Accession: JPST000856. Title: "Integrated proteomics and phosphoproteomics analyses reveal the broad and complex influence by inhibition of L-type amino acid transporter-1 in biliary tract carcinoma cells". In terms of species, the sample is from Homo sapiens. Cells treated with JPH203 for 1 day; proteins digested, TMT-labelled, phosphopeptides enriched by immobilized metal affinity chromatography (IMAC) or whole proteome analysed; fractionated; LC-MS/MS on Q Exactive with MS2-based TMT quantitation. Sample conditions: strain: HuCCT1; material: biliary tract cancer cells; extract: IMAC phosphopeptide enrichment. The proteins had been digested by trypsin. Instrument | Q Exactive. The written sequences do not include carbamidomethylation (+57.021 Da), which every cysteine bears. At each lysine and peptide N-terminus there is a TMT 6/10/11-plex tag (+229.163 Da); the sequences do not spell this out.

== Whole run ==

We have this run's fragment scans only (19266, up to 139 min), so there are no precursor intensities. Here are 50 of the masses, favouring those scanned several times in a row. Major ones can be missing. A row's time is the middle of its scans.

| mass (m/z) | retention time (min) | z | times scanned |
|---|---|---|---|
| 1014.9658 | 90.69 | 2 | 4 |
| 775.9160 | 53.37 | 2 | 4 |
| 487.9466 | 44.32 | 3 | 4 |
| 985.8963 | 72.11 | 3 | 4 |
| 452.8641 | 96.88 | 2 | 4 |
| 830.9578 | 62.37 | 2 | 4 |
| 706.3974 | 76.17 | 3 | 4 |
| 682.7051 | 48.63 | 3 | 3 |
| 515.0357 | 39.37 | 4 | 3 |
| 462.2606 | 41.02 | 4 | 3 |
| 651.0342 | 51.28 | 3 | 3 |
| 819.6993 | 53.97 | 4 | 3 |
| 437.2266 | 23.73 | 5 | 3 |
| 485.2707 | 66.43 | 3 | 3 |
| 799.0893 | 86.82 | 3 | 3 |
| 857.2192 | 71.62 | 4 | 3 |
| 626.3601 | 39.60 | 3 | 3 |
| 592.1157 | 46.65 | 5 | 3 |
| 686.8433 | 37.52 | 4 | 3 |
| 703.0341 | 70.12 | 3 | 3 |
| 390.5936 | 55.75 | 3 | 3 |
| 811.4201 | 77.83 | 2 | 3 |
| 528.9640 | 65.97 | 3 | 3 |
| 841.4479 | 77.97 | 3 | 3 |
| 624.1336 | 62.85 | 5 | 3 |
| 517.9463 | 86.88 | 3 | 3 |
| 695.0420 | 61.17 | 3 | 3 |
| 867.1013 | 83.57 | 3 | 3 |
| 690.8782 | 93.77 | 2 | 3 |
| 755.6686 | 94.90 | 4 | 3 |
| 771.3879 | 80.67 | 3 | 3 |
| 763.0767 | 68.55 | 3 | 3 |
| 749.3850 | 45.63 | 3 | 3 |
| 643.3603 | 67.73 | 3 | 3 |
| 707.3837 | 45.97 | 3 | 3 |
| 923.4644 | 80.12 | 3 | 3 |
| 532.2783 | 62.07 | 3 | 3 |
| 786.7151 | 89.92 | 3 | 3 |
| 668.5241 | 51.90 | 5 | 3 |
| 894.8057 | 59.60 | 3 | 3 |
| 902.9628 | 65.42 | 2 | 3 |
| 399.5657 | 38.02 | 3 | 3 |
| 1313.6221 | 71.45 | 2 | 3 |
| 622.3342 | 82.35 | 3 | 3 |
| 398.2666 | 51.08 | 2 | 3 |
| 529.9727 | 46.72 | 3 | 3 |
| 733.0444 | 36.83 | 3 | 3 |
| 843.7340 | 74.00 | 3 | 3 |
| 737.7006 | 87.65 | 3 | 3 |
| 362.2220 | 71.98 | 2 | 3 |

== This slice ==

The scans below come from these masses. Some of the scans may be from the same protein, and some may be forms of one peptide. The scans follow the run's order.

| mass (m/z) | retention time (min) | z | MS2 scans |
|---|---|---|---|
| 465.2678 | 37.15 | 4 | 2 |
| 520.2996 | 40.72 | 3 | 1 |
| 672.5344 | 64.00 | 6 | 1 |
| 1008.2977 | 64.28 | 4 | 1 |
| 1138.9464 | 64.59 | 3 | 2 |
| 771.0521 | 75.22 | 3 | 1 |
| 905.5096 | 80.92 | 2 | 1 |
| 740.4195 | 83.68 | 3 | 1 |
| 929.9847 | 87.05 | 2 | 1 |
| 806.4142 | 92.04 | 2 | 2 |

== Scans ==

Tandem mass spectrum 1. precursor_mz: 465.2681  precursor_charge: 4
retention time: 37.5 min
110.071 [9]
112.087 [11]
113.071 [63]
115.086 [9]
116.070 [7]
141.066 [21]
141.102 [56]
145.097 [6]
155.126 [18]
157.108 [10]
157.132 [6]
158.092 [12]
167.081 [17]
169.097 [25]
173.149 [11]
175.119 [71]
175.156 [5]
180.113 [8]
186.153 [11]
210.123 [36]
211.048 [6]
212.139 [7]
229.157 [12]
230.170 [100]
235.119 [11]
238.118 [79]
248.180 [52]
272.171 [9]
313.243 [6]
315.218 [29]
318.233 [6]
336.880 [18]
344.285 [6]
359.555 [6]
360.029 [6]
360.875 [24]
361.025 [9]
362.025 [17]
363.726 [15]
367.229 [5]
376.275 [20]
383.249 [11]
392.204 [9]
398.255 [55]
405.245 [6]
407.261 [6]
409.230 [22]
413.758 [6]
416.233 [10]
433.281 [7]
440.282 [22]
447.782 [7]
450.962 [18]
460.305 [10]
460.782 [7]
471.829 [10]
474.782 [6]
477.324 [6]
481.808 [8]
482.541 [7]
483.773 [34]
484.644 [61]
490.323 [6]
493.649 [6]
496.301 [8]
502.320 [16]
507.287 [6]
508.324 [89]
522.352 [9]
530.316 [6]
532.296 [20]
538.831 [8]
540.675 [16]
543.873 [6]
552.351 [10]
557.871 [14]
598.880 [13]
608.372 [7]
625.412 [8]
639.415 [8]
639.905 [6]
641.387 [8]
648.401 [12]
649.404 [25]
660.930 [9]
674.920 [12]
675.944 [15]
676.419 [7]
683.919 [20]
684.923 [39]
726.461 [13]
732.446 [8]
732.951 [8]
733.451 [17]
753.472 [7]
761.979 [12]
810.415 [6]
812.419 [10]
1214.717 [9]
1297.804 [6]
Labelled peaks: none made
Peptide: no reliable match

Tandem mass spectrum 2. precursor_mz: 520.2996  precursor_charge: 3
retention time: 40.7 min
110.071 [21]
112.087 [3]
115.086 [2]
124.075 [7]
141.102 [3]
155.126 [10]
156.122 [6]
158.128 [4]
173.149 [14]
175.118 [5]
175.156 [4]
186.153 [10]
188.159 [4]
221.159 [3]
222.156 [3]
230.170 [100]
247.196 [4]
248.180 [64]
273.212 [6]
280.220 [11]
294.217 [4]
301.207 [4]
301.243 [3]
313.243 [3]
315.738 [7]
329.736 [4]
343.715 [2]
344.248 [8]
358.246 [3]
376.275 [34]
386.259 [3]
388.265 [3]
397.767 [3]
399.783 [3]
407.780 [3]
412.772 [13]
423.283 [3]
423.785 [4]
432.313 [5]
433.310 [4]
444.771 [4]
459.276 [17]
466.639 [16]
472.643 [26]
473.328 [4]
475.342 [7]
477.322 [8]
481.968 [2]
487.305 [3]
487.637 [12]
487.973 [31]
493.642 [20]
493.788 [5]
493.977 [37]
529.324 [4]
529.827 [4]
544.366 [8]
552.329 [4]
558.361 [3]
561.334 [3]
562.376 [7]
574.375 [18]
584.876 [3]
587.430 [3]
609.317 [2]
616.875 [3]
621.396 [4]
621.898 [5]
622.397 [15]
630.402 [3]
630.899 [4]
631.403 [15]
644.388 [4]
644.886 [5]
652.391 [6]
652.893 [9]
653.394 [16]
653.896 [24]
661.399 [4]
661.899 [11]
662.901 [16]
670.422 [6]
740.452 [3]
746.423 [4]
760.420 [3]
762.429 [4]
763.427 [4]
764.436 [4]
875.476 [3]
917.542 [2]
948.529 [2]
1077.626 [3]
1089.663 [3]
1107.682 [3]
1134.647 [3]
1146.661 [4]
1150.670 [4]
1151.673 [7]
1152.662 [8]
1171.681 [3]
Labelled peaks:
m/z 376.275: y1
m/z 475.342: y2
m/z 587.430: b1
m/z 294.217: b1 2+
m/z 358.246: b2 2+
m/z 917.542: b4
m/z 459.276: b4 2+
m/z 544.366: y3-H3PO4
m/z 746.423: y5-H3PO4
m/z 493.788: b5-H3PO4 2+
m/z 487.637: prec-H3PO4 3+
m/z 230.170: intact tag
Peptide: KQSDS[Phospho]VK
Conf.: 85%

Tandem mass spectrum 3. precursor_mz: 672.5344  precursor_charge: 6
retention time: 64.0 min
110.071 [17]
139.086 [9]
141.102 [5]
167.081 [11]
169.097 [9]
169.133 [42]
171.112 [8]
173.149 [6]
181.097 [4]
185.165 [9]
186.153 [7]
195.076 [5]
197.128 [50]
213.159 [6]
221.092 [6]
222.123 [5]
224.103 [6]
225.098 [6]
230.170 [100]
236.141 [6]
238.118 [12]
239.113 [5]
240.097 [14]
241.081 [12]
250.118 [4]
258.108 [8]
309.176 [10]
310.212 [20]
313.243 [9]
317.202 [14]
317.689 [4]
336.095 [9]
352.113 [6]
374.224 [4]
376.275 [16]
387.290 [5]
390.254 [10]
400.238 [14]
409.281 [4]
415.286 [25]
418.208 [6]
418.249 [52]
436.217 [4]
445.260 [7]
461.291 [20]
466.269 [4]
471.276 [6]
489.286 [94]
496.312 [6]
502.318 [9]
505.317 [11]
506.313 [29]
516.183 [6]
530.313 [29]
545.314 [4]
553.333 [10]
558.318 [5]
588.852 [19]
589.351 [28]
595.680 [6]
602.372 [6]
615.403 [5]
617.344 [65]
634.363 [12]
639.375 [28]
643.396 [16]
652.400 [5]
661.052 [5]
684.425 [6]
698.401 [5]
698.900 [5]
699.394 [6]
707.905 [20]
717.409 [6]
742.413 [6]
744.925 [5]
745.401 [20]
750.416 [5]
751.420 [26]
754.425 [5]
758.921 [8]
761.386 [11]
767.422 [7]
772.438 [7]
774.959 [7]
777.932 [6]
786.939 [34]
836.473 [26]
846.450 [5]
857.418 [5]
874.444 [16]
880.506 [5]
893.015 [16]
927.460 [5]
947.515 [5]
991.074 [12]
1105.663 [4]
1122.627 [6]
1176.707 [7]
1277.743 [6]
Labelled peaks:
m/z 376.275: y1
m/z 505.317: y2
m/z 634.363: y3
m/z 496.312: y4 2+
m/z 1105.663: y5
m/z 553.333: y5 2+
m/z 1176.707: y6
m/z 588.852: y6 2+
m/z 1277.743: y7
m/z 639.375: y7 2+
m/z 707.905: y8 2+
m/z 751.420: y9 2+
m/z 786.939: y10 2+
m/z 836.473: y11 2+
m/z 893.015: y12 2+
m/z 595.680: y12 3+
m/z 991.074: y14 2+
m/z 661.052: y14 3+
m/z 317.202: b1
m/z 418.249: b2
m/z 489.286: b3
m/z 617.344: b4
m/z 745.401: b5
m/z 874.444: b6
m/z 758.921: b10 2+
m/z 698.900: y8-H2O 2+
m/z 699.394: y8-NH3 2+
m/z 742.413: y9-H2O 2+
m/z 777.932: y10-H2O 2+
m/z 400.238: b2-H2O
m/z 471.276: b3-H2O
m/z 857.418: b6-NH3
m/z 390.254: a2
m/z 461.291: a3
m/z 589.351: a4
m/z 717.409: a5
m/z 846.450: a6
m/z 141.102: internal PA-CO
m/z 169.097: internal PA
m/z 169.133: internal PV-CO
m/z 171.112: internal VA
m/z 185.165: internal VI-CO
m/z 197.128: internal PV
m/z 213.159: internal VI
m/z 225.098: internal SH
m/z 239.113: internal HT
m/z 240.097: internal QE-H2O
m/z 258.108: internal QE
m/z 310.212: internal PVI
m/z 336.095: internal PAS[Phospho]
m/z 387.290: internal GK-CO
m/z 409.281: internal PVIV
m/z 415.286: internal GK
m/z 530.313: internal DGK
m/z 643.396: internal LDGK
m/z 110.071: H immonium
m/z 230.170: intact tag
Peptide: STAQQELDGKPAS[Phospho]PTPVIVASHTANKEEK
Conf.: 60%
Could also be: STAQQELDGKPASPT[Phospho]PVIVASHTANKEEK (40%)

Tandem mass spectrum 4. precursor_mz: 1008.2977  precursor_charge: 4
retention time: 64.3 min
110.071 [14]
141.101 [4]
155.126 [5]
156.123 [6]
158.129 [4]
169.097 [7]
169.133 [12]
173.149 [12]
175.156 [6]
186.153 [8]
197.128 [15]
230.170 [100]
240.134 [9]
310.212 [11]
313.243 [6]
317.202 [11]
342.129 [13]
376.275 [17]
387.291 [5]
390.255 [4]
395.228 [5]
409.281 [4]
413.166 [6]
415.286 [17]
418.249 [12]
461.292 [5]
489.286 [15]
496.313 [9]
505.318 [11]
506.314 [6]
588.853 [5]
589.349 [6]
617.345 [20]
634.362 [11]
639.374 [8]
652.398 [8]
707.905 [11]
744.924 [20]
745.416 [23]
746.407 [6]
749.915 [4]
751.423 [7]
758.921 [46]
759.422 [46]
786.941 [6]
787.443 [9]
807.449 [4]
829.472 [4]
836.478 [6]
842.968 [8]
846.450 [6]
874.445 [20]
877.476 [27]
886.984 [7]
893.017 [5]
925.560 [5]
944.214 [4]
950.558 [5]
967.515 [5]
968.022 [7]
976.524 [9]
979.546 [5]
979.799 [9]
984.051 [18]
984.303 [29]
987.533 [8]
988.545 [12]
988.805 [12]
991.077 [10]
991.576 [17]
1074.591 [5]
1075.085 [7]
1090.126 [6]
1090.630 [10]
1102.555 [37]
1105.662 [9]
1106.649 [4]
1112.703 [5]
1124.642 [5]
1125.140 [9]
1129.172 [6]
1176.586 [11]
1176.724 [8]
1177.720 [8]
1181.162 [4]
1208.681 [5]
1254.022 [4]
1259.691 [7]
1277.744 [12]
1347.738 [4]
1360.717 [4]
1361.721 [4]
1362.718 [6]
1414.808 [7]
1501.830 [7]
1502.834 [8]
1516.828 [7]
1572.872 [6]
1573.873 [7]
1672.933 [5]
Labelled peaks:
m/z 376.275: y1
m/z 505.318: y2
m/z 634.362: y3
m/z 496.313: y4 2+
m/z 1105.662: y5
m/z 588.853: y6 2+
m/z 1277.744: y7
m/z 639.374: y7 2+
m/z 1414.808: y8
m/z 707.905: y8 2+
m/z 1501.830: y9
m/z 751.423: y9 2+
m/z 1572.872: y10
m/z 786.941: y10 2+
m/z 836.478: y11 2+
m/z 893.017: y12 2+
m/z 991.077: y14 2+
m/z 1090.126: y16 2+
m/z 317.202: b1
m/z 418.249: b2
m/z 489.286: b3
m/z 617.345: b4
m/z 874.445: b6
m/z 987.533: b7
m/z 1102.555: b8
m/z 1516.828: b10
m/z 758.921: b10 2+
m/z 807.449: b11 2+
m/z 842.968: b12 2+
m/z 1124.642: y17-H3PO4 2+
m/z 1208.681: y19-H3PO4 2+
m/z 749.915: b10-H2O 2+
m/z 877.476: b13-H3PO4 2+
m/z 976.524: b15-H3PO4 2+
m/z 1074.591: b17-H3PO4 2+
m/z 1259.691: b21-H3PO4 2+
m/z 390.255: a2
m/z 461.292: a3
m/z 589.349: a4
m/z 846.450: a6
m/z 141.101: internal PA-CO
m/z 169.097: internal PA
m/z 169.133: internal PV-CO
m/z 197.128: internal PV
m/z 310.212: internal PVI
m/z 387.291: internal GK-CO
m/z 395.228: internal PTPV
m/z 409.281: internal PVIV
m/z 415.286: internal GK
m/z 110.071: H immonium
m/z 230.170: intact tag
m/z 759.422: b10 2+ isotope
m/z 787.443: y10 2+ isotope
m/z 991.576: y14 2+ isotope
m/z 1075.085: b17-H3PO4 2+ isotope
m/z 1090.630: y16 2+ isotope
m/z 1125.140: y17-H3PO4 2+ isotope
m/z 1502.834: y9 isotope
m/z 1573.873: y10 isotope
Peptide: STAQQELDGKPAS[Phospho]PTPVIVASHTANKEEK
Conf.: 98%

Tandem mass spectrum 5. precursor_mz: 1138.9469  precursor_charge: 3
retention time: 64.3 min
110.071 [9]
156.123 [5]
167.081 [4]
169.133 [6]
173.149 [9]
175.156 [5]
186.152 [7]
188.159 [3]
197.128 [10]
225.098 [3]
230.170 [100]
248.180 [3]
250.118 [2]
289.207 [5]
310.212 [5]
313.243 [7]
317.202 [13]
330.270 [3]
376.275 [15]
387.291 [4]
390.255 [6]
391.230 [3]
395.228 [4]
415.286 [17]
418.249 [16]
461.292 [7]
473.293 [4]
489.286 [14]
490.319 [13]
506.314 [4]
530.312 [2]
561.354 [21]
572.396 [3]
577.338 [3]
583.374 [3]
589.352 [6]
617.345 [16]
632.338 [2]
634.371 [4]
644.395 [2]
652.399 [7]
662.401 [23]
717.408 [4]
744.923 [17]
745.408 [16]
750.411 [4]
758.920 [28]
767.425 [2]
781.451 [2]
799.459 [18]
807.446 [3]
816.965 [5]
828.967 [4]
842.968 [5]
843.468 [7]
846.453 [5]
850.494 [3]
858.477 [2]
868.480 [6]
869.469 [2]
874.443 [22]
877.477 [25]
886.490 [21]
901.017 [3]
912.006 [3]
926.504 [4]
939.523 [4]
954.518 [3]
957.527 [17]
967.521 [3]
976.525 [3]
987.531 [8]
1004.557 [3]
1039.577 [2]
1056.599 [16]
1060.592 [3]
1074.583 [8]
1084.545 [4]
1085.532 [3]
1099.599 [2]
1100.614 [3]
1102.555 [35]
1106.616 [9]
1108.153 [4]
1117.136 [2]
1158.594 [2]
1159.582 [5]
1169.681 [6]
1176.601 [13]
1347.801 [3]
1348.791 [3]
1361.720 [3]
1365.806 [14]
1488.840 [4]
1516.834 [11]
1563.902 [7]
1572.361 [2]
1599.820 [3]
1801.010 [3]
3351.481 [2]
Relative to scan 4, this peptide measures about 615.34 Da lighter. Recurring here: that scan's b6, b7, b8, b10, b10 2+, b11 2+, b12 2+ and y1. Moved by the same mass: scan 4's y5 to 490.319 (y2 here), y7 to 662.401 (y4 here), y8 to 799.459 (y5 here), y9 to 886.490 (y6 here), y10 to 957.527 (y7 here).
Labelled peaks:
m/z 376.275: y1
m/z 490.319: y2
m/z 561.354: y3
m/z 662.401: y4
m/z 799.459: y5
m/z 886.490: y6
m/z 957.527: y7
m/z 1056.599: y8
m/z 1169.681: y9
m/z 1365.806: y11
m/z 1563.902: y13
m/z 317.202: b1
m/z 418.249: b2
m/z 489.286: b3
m/z 617.345: b4
m/z 745.408: b5
m/z 874.443: b6
m/z 987.531: b7
m/z 1102.555: b8
m/z 1159.582: b9
m/z 1516.834: b10
m/z 758.920: b10 2+
m/z 807.446: b11 2+
m/z 842.968: b12 2+
m/z 473.293: y2-NH3
m/z 644.395: y4-H2O
m/z 781.451: y5-H2O
m/z 391.230: y5-H2O 2+
m/z 868.480: y6-H2O
m/z 869.469: y6-NH3
m/z 939.523: y7-H2O
m/z 1039.577: y8-NH3
m/z 1347.801: y11-H2O
m/z 816.965: y14-H3PO4 2+
m/z 1801.010: y16-H3PO4
m/z 901.017: y16-H3PO4 2+
m/z 1108.153: y18-H3PO4 2+
m/z 1084.545: b8-H2O
m/z 1085.532: b8-NH3
m/z 750.411: b10-NH3 2+
m/z 877.477: b13-H3PO4 2+
m/z 976.525: b15-H3PO4 2+
m/z 1074.583: b17-H3PO4 2+
m/z 289.207: a1
m/z 390.255: a2
m/z 461.292: a3
m/z 589.352: a4
m/z 717.408: a5
m/z 846.453: a6
m/z 1488.840: a10
m/z 169.133: internal PV-CO
m/z 197.128: internal PV
m/z 225.098: internal SH
m/z 310.212: internal PVI
m/z 387.291: internal GK-CO
m/z 395.228: internal PTPV
m/z 415.286: internal GK
m/z 530.312: internal DGK
m/z 583.374: internal GKPA
m/z 110.071: H immonium
m/z 230.170: intact tag
m/z 843.468: b12 2+ isotope
Peptide: STAQQELDGKPAS[Phospho]PTPVIVASHTANK
Conf.: 99%

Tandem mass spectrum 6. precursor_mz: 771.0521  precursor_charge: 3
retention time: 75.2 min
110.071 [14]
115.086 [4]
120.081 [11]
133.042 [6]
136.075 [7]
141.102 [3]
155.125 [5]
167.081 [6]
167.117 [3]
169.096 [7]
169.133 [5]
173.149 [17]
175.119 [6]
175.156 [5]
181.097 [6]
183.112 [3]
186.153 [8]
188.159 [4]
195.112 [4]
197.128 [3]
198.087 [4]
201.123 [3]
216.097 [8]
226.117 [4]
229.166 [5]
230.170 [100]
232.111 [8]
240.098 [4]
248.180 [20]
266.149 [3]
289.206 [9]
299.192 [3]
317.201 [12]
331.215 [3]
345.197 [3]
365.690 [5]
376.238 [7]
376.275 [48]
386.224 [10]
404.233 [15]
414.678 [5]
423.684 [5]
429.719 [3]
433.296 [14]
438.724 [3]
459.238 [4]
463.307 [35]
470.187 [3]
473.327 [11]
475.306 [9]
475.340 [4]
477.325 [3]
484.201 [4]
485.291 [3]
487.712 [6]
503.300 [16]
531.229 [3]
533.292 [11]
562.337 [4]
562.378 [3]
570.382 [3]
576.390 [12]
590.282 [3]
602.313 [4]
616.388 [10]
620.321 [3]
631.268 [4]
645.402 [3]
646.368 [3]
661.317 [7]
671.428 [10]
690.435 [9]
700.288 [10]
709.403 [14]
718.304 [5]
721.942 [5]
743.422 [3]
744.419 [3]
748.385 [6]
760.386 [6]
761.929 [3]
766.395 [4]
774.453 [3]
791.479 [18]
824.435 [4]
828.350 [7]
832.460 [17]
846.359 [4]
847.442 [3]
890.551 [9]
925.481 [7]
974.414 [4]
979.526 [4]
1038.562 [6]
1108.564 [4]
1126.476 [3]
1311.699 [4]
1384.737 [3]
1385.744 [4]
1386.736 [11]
Labelled peaks:
m/z 376.275: y1
m/z 463.307: y2
m/z 576.390: y3
m/z 690.435: y4
m/z 791.479: y5
m/z 890.551: y6
m/z 317.201: b1
m/z 484.201: b2
m/z 631.268: b3
m/z 718.304: b4
m/z 846.359: b5
m/z 974.414: b6
m/z 774.453: y5-NH3
m/z 386.224: b2-H3PO4
m/z 533.292: b3-H3PO4
m/z 620.321: b4-H3PO4
m/z 700.288: b4-H2O
m/z 748.385: b5-H3PO4
m/z 828.350: b5-H2O
m/z 289.206: a1
m/z 120.081: F immonium
m/z 133.042: C(cam) immonium
m/z 230.170: intact tag
Peptide: SS[Phospho]FSQQSTCVVTNLSK
Conf.: 95%

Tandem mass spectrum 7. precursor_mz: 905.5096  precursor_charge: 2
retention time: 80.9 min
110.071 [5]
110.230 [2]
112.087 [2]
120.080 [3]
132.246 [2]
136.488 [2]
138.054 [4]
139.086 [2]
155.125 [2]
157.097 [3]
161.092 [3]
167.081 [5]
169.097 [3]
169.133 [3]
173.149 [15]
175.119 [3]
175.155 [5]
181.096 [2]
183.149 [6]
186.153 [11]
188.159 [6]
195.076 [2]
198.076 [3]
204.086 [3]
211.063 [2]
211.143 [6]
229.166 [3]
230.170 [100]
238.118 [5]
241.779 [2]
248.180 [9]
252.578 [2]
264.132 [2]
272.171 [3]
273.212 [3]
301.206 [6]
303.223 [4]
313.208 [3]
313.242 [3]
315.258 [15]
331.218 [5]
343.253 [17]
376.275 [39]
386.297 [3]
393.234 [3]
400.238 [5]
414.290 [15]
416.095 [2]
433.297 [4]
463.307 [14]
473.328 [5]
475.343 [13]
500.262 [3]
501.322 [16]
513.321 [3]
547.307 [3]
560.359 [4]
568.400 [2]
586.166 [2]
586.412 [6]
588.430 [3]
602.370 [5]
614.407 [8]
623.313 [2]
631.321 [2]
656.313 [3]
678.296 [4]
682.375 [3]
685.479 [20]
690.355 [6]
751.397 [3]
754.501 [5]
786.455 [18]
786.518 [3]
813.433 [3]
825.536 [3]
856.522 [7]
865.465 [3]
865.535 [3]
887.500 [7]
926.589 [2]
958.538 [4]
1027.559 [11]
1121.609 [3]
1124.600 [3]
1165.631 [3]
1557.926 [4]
Labelled peaks:
m/z 376.275: y1
m/z 475.343: y2
m/z 588.430: y3
m/z 685.479: y4
m/z 343.253: b1
m/z 414.290: b2
m/z 501.322: b3
m/z 614.407: b4
m/z 786.455: b6
m/z 887.500: b7
m/z 958.538: b8
m/z 754.501: y5-H3PO4
m/z 825.536: y6-H3PO4
m/z 926.589: y7-H3PO4
m/z 690.355: y11-NH3 2+
m/z 1027.559: b9-H3PO4
m/z 315.258: a1
m/z 386.297: a2
m/z 473.328: a3
m/z 586.412: a4
m/z 856.522: prec-H3PO4 2+
m/z 230.170: intact tag
Peptide: LASLGDTAS[Phospho]PLVK
Conf.: 99%

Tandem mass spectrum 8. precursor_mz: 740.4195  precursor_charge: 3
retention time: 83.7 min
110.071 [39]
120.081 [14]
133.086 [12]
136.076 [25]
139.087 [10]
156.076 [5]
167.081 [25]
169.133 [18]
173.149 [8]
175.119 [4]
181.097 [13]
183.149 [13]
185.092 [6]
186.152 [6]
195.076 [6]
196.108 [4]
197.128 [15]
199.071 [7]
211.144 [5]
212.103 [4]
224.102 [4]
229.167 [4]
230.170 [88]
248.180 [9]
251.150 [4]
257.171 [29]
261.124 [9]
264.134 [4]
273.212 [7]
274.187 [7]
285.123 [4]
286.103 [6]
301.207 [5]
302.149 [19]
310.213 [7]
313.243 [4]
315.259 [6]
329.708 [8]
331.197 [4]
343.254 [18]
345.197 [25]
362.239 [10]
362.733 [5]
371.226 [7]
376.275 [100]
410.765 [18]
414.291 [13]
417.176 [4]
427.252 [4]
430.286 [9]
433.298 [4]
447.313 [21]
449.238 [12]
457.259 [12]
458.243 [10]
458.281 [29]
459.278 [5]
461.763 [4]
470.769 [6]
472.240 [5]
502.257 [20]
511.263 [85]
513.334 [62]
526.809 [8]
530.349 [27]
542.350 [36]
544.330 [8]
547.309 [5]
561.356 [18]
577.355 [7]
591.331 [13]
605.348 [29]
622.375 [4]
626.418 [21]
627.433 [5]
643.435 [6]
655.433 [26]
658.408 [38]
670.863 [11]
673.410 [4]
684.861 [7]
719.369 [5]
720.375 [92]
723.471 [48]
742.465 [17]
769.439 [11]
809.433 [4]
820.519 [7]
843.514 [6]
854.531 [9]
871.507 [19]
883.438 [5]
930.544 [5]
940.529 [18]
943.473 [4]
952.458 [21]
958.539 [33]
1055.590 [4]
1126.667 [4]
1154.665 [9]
Labelled peaks:
m/z 376.275: y1
m/z 447.313: y2
m/z 561.356: y3
m/z 658.408: y4
m/z 329.708: y4 2+
m/z 343.254: b1
m/z 414.291: b2
m/z 542.350: b3
m/z 655.433: b4
m/z 742.465: b5
m/z 871.507: b6
m/z 958.539: b7
m/z 1055.590: b8
m/z 1154.665: b9
m/z 430.286: y2-NH3
m/z 544.330: y3-NH3
m/z 371.226: y5-H3PO4 2+
m/z 854.531: y6-H3PO4
m/z 940.529: b7-H2O
m/z 315.259: a1
m/z 843.514: a6
m/z 930.544: a7
m/z 1126.667: a9
m/z 310.213: internal PVI
m/z 230.170: intact tag
Peptide: IAQLSESPVILT[Phospho]PNAK
Conf.: 99%

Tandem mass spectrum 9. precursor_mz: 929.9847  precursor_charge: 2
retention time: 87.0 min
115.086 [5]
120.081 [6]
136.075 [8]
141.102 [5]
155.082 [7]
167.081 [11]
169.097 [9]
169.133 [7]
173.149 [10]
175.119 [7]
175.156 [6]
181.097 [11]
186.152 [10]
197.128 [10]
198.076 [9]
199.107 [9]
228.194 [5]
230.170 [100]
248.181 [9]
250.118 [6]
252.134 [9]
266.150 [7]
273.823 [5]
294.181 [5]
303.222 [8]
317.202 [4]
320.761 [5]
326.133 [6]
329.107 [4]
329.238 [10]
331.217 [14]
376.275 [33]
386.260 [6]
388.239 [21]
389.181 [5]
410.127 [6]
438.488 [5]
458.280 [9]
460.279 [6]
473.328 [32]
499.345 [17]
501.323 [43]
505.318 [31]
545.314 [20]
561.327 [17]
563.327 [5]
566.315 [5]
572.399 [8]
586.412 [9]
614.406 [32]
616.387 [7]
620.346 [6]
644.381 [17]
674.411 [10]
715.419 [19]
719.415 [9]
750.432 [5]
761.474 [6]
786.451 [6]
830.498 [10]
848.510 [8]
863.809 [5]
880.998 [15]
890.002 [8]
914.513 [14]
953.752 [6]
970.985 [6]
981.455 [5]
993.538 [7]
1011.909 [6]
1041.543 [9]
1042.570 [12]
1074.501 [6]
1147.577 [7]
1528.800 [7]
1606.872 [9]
Labelled peaks:
m/z 376.275: y1
m/z 505.318: y2
m/z 620.346: y3
m/z 719.415: y4
m/z 331.217: b1
m/z 388.239: b2
m/z 501.323: b3
m/z 614.406: b4
m/z 761.474: b5
m/z 1147.577: y8-H3PO4
m/z 830.498: b6-H3PO4
m/z 1042.570: b8-H3PO4
m/z 303.222: a1
m/z 473.328: a3
m/z 586.412: a4
m/z 880.998: prec-H3PO4 2+
m/z 120.081: F immonium
m/z 230.170: intact tag
Peptide: TGLLFS[Phospho]PDVDEK
Conf.: 99%

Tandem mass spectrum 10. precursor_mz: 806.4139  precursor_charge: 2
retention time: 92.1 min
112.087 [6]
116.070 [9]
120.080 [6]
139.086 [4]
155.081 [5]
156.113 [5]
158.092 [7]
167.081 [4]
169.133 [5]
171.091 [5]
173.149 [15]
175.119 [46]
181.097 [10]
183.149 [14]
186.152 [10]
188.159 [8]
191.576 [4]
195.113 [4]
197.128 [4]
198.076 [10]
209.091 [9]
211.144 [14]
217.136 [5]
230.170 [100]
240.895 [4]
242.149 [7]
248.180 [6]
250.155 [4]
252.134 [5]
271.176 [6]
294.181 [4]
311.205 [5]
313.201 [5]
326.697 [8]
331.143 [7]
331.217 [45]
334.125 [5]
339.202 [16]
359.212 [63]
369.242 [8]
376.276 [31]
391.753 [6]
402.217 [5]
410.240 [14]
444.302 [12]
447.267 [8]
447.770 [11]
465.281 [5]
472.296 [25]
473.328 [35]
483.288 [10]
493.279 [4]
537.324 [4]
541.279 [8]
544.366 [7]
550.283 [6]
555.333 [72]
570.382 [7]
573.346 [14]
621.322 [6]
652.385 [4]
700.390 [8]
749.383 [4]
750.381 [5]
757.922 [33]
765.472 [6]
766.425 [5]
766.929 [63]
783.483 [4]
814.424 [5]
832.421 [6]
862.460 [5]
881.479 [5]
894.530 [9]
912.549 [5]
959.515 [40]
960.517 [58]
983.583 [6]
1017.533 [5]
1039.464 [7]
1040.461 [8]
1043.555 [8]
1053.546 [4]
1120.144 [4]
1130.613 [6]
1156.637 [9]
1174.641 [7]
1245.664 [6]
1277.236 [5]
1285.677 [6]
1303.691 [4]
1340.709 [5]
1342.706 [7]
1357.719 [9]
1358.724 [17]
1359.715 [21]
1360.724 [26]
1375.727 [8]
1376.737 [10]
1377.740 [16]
Labelled peaks:
m/z 175.119: y1
m/z 550.283: y4
m/z 621.322: y5
m/z 749.383: y6
m/z 862.460: y7
m/z 959.515: y8
m/z 359.212: b1
m/z 472.296: b2
m/z 158.092: y1-NH3
m/z 271.176: y2-NH3
m/z 402.217: y3-NH3
m/z 555.333: b3-H3PO4
m/z 652.385: b4-H3PO4
m/z 765.472: b5-H3PO4
m/z 331.217: a1
m/z 444.302: a2
m/z 331.143: internal QAM
m/z 334.125: internal AMM
m/z 339.202: internal PLQ
m/z 410.240: internal PLQA
m/z 541.279: internal PLQAM
m/z 112.087: R-NH3 immonium
m/z 230.170: intact tag
Peptide: ELT[Phospho]PLQAMMLR
Conf.: 99%

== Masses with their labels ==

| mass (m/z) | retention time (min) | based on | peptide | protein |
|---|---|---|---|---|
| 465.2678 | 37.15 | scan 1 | unlabelled | - |
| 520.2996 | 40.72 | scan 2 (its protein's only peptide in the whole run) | KQSDS[Phospho]VK | SERF2 (rests on one peptide) |
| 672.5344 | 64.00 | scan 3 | STAQQELDGKPAS[Phospho]PTPVIVASHTANKEEK (site uncertain) | COPB2 |
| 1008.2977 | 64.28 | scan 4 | STAQQELDGKPAS[Phospho]PTPVIVASHTANKEEK | COPB2 |
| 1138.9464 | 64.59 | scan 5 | STAQQELDGKPAS[Phospho]PTPVIVASHTANK | COPB2 |
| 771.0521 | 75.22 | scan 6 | SS[Phospho]FSQQSTCVVTNLSK | ARHGAP11A |
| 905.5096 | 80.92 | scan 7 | LASLGDTAS[Phospho]PLVK | ARHGAP11A |
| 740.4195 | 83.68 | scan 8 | IAQLSESPVILT[Phospho]PNAK | ARHGAP11A |
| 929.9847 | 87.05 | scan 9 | TGLLFS[Phospho]PDVDEK | ARHGAP11A |
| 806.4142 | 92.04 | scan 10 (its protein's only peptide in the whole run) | ELT[Phospho]PLQAMMLR | WBP11 (rests on one peptide) |

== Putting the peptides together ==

- Scans 3, 4 and 5: 2 peptides of Coatomer subunit beta' (COPB2, P35606). These scans cover residues 847-875 of its 906 residues.
- Scans 6, 7, 8 and 9: 4 peptides of Rho GTPase-activating protein 11A (ARHGAP11A, Q6P4F7). These scans cover residues 312-327, 479-490, 761-776 and 860-872 of its 1023 residues.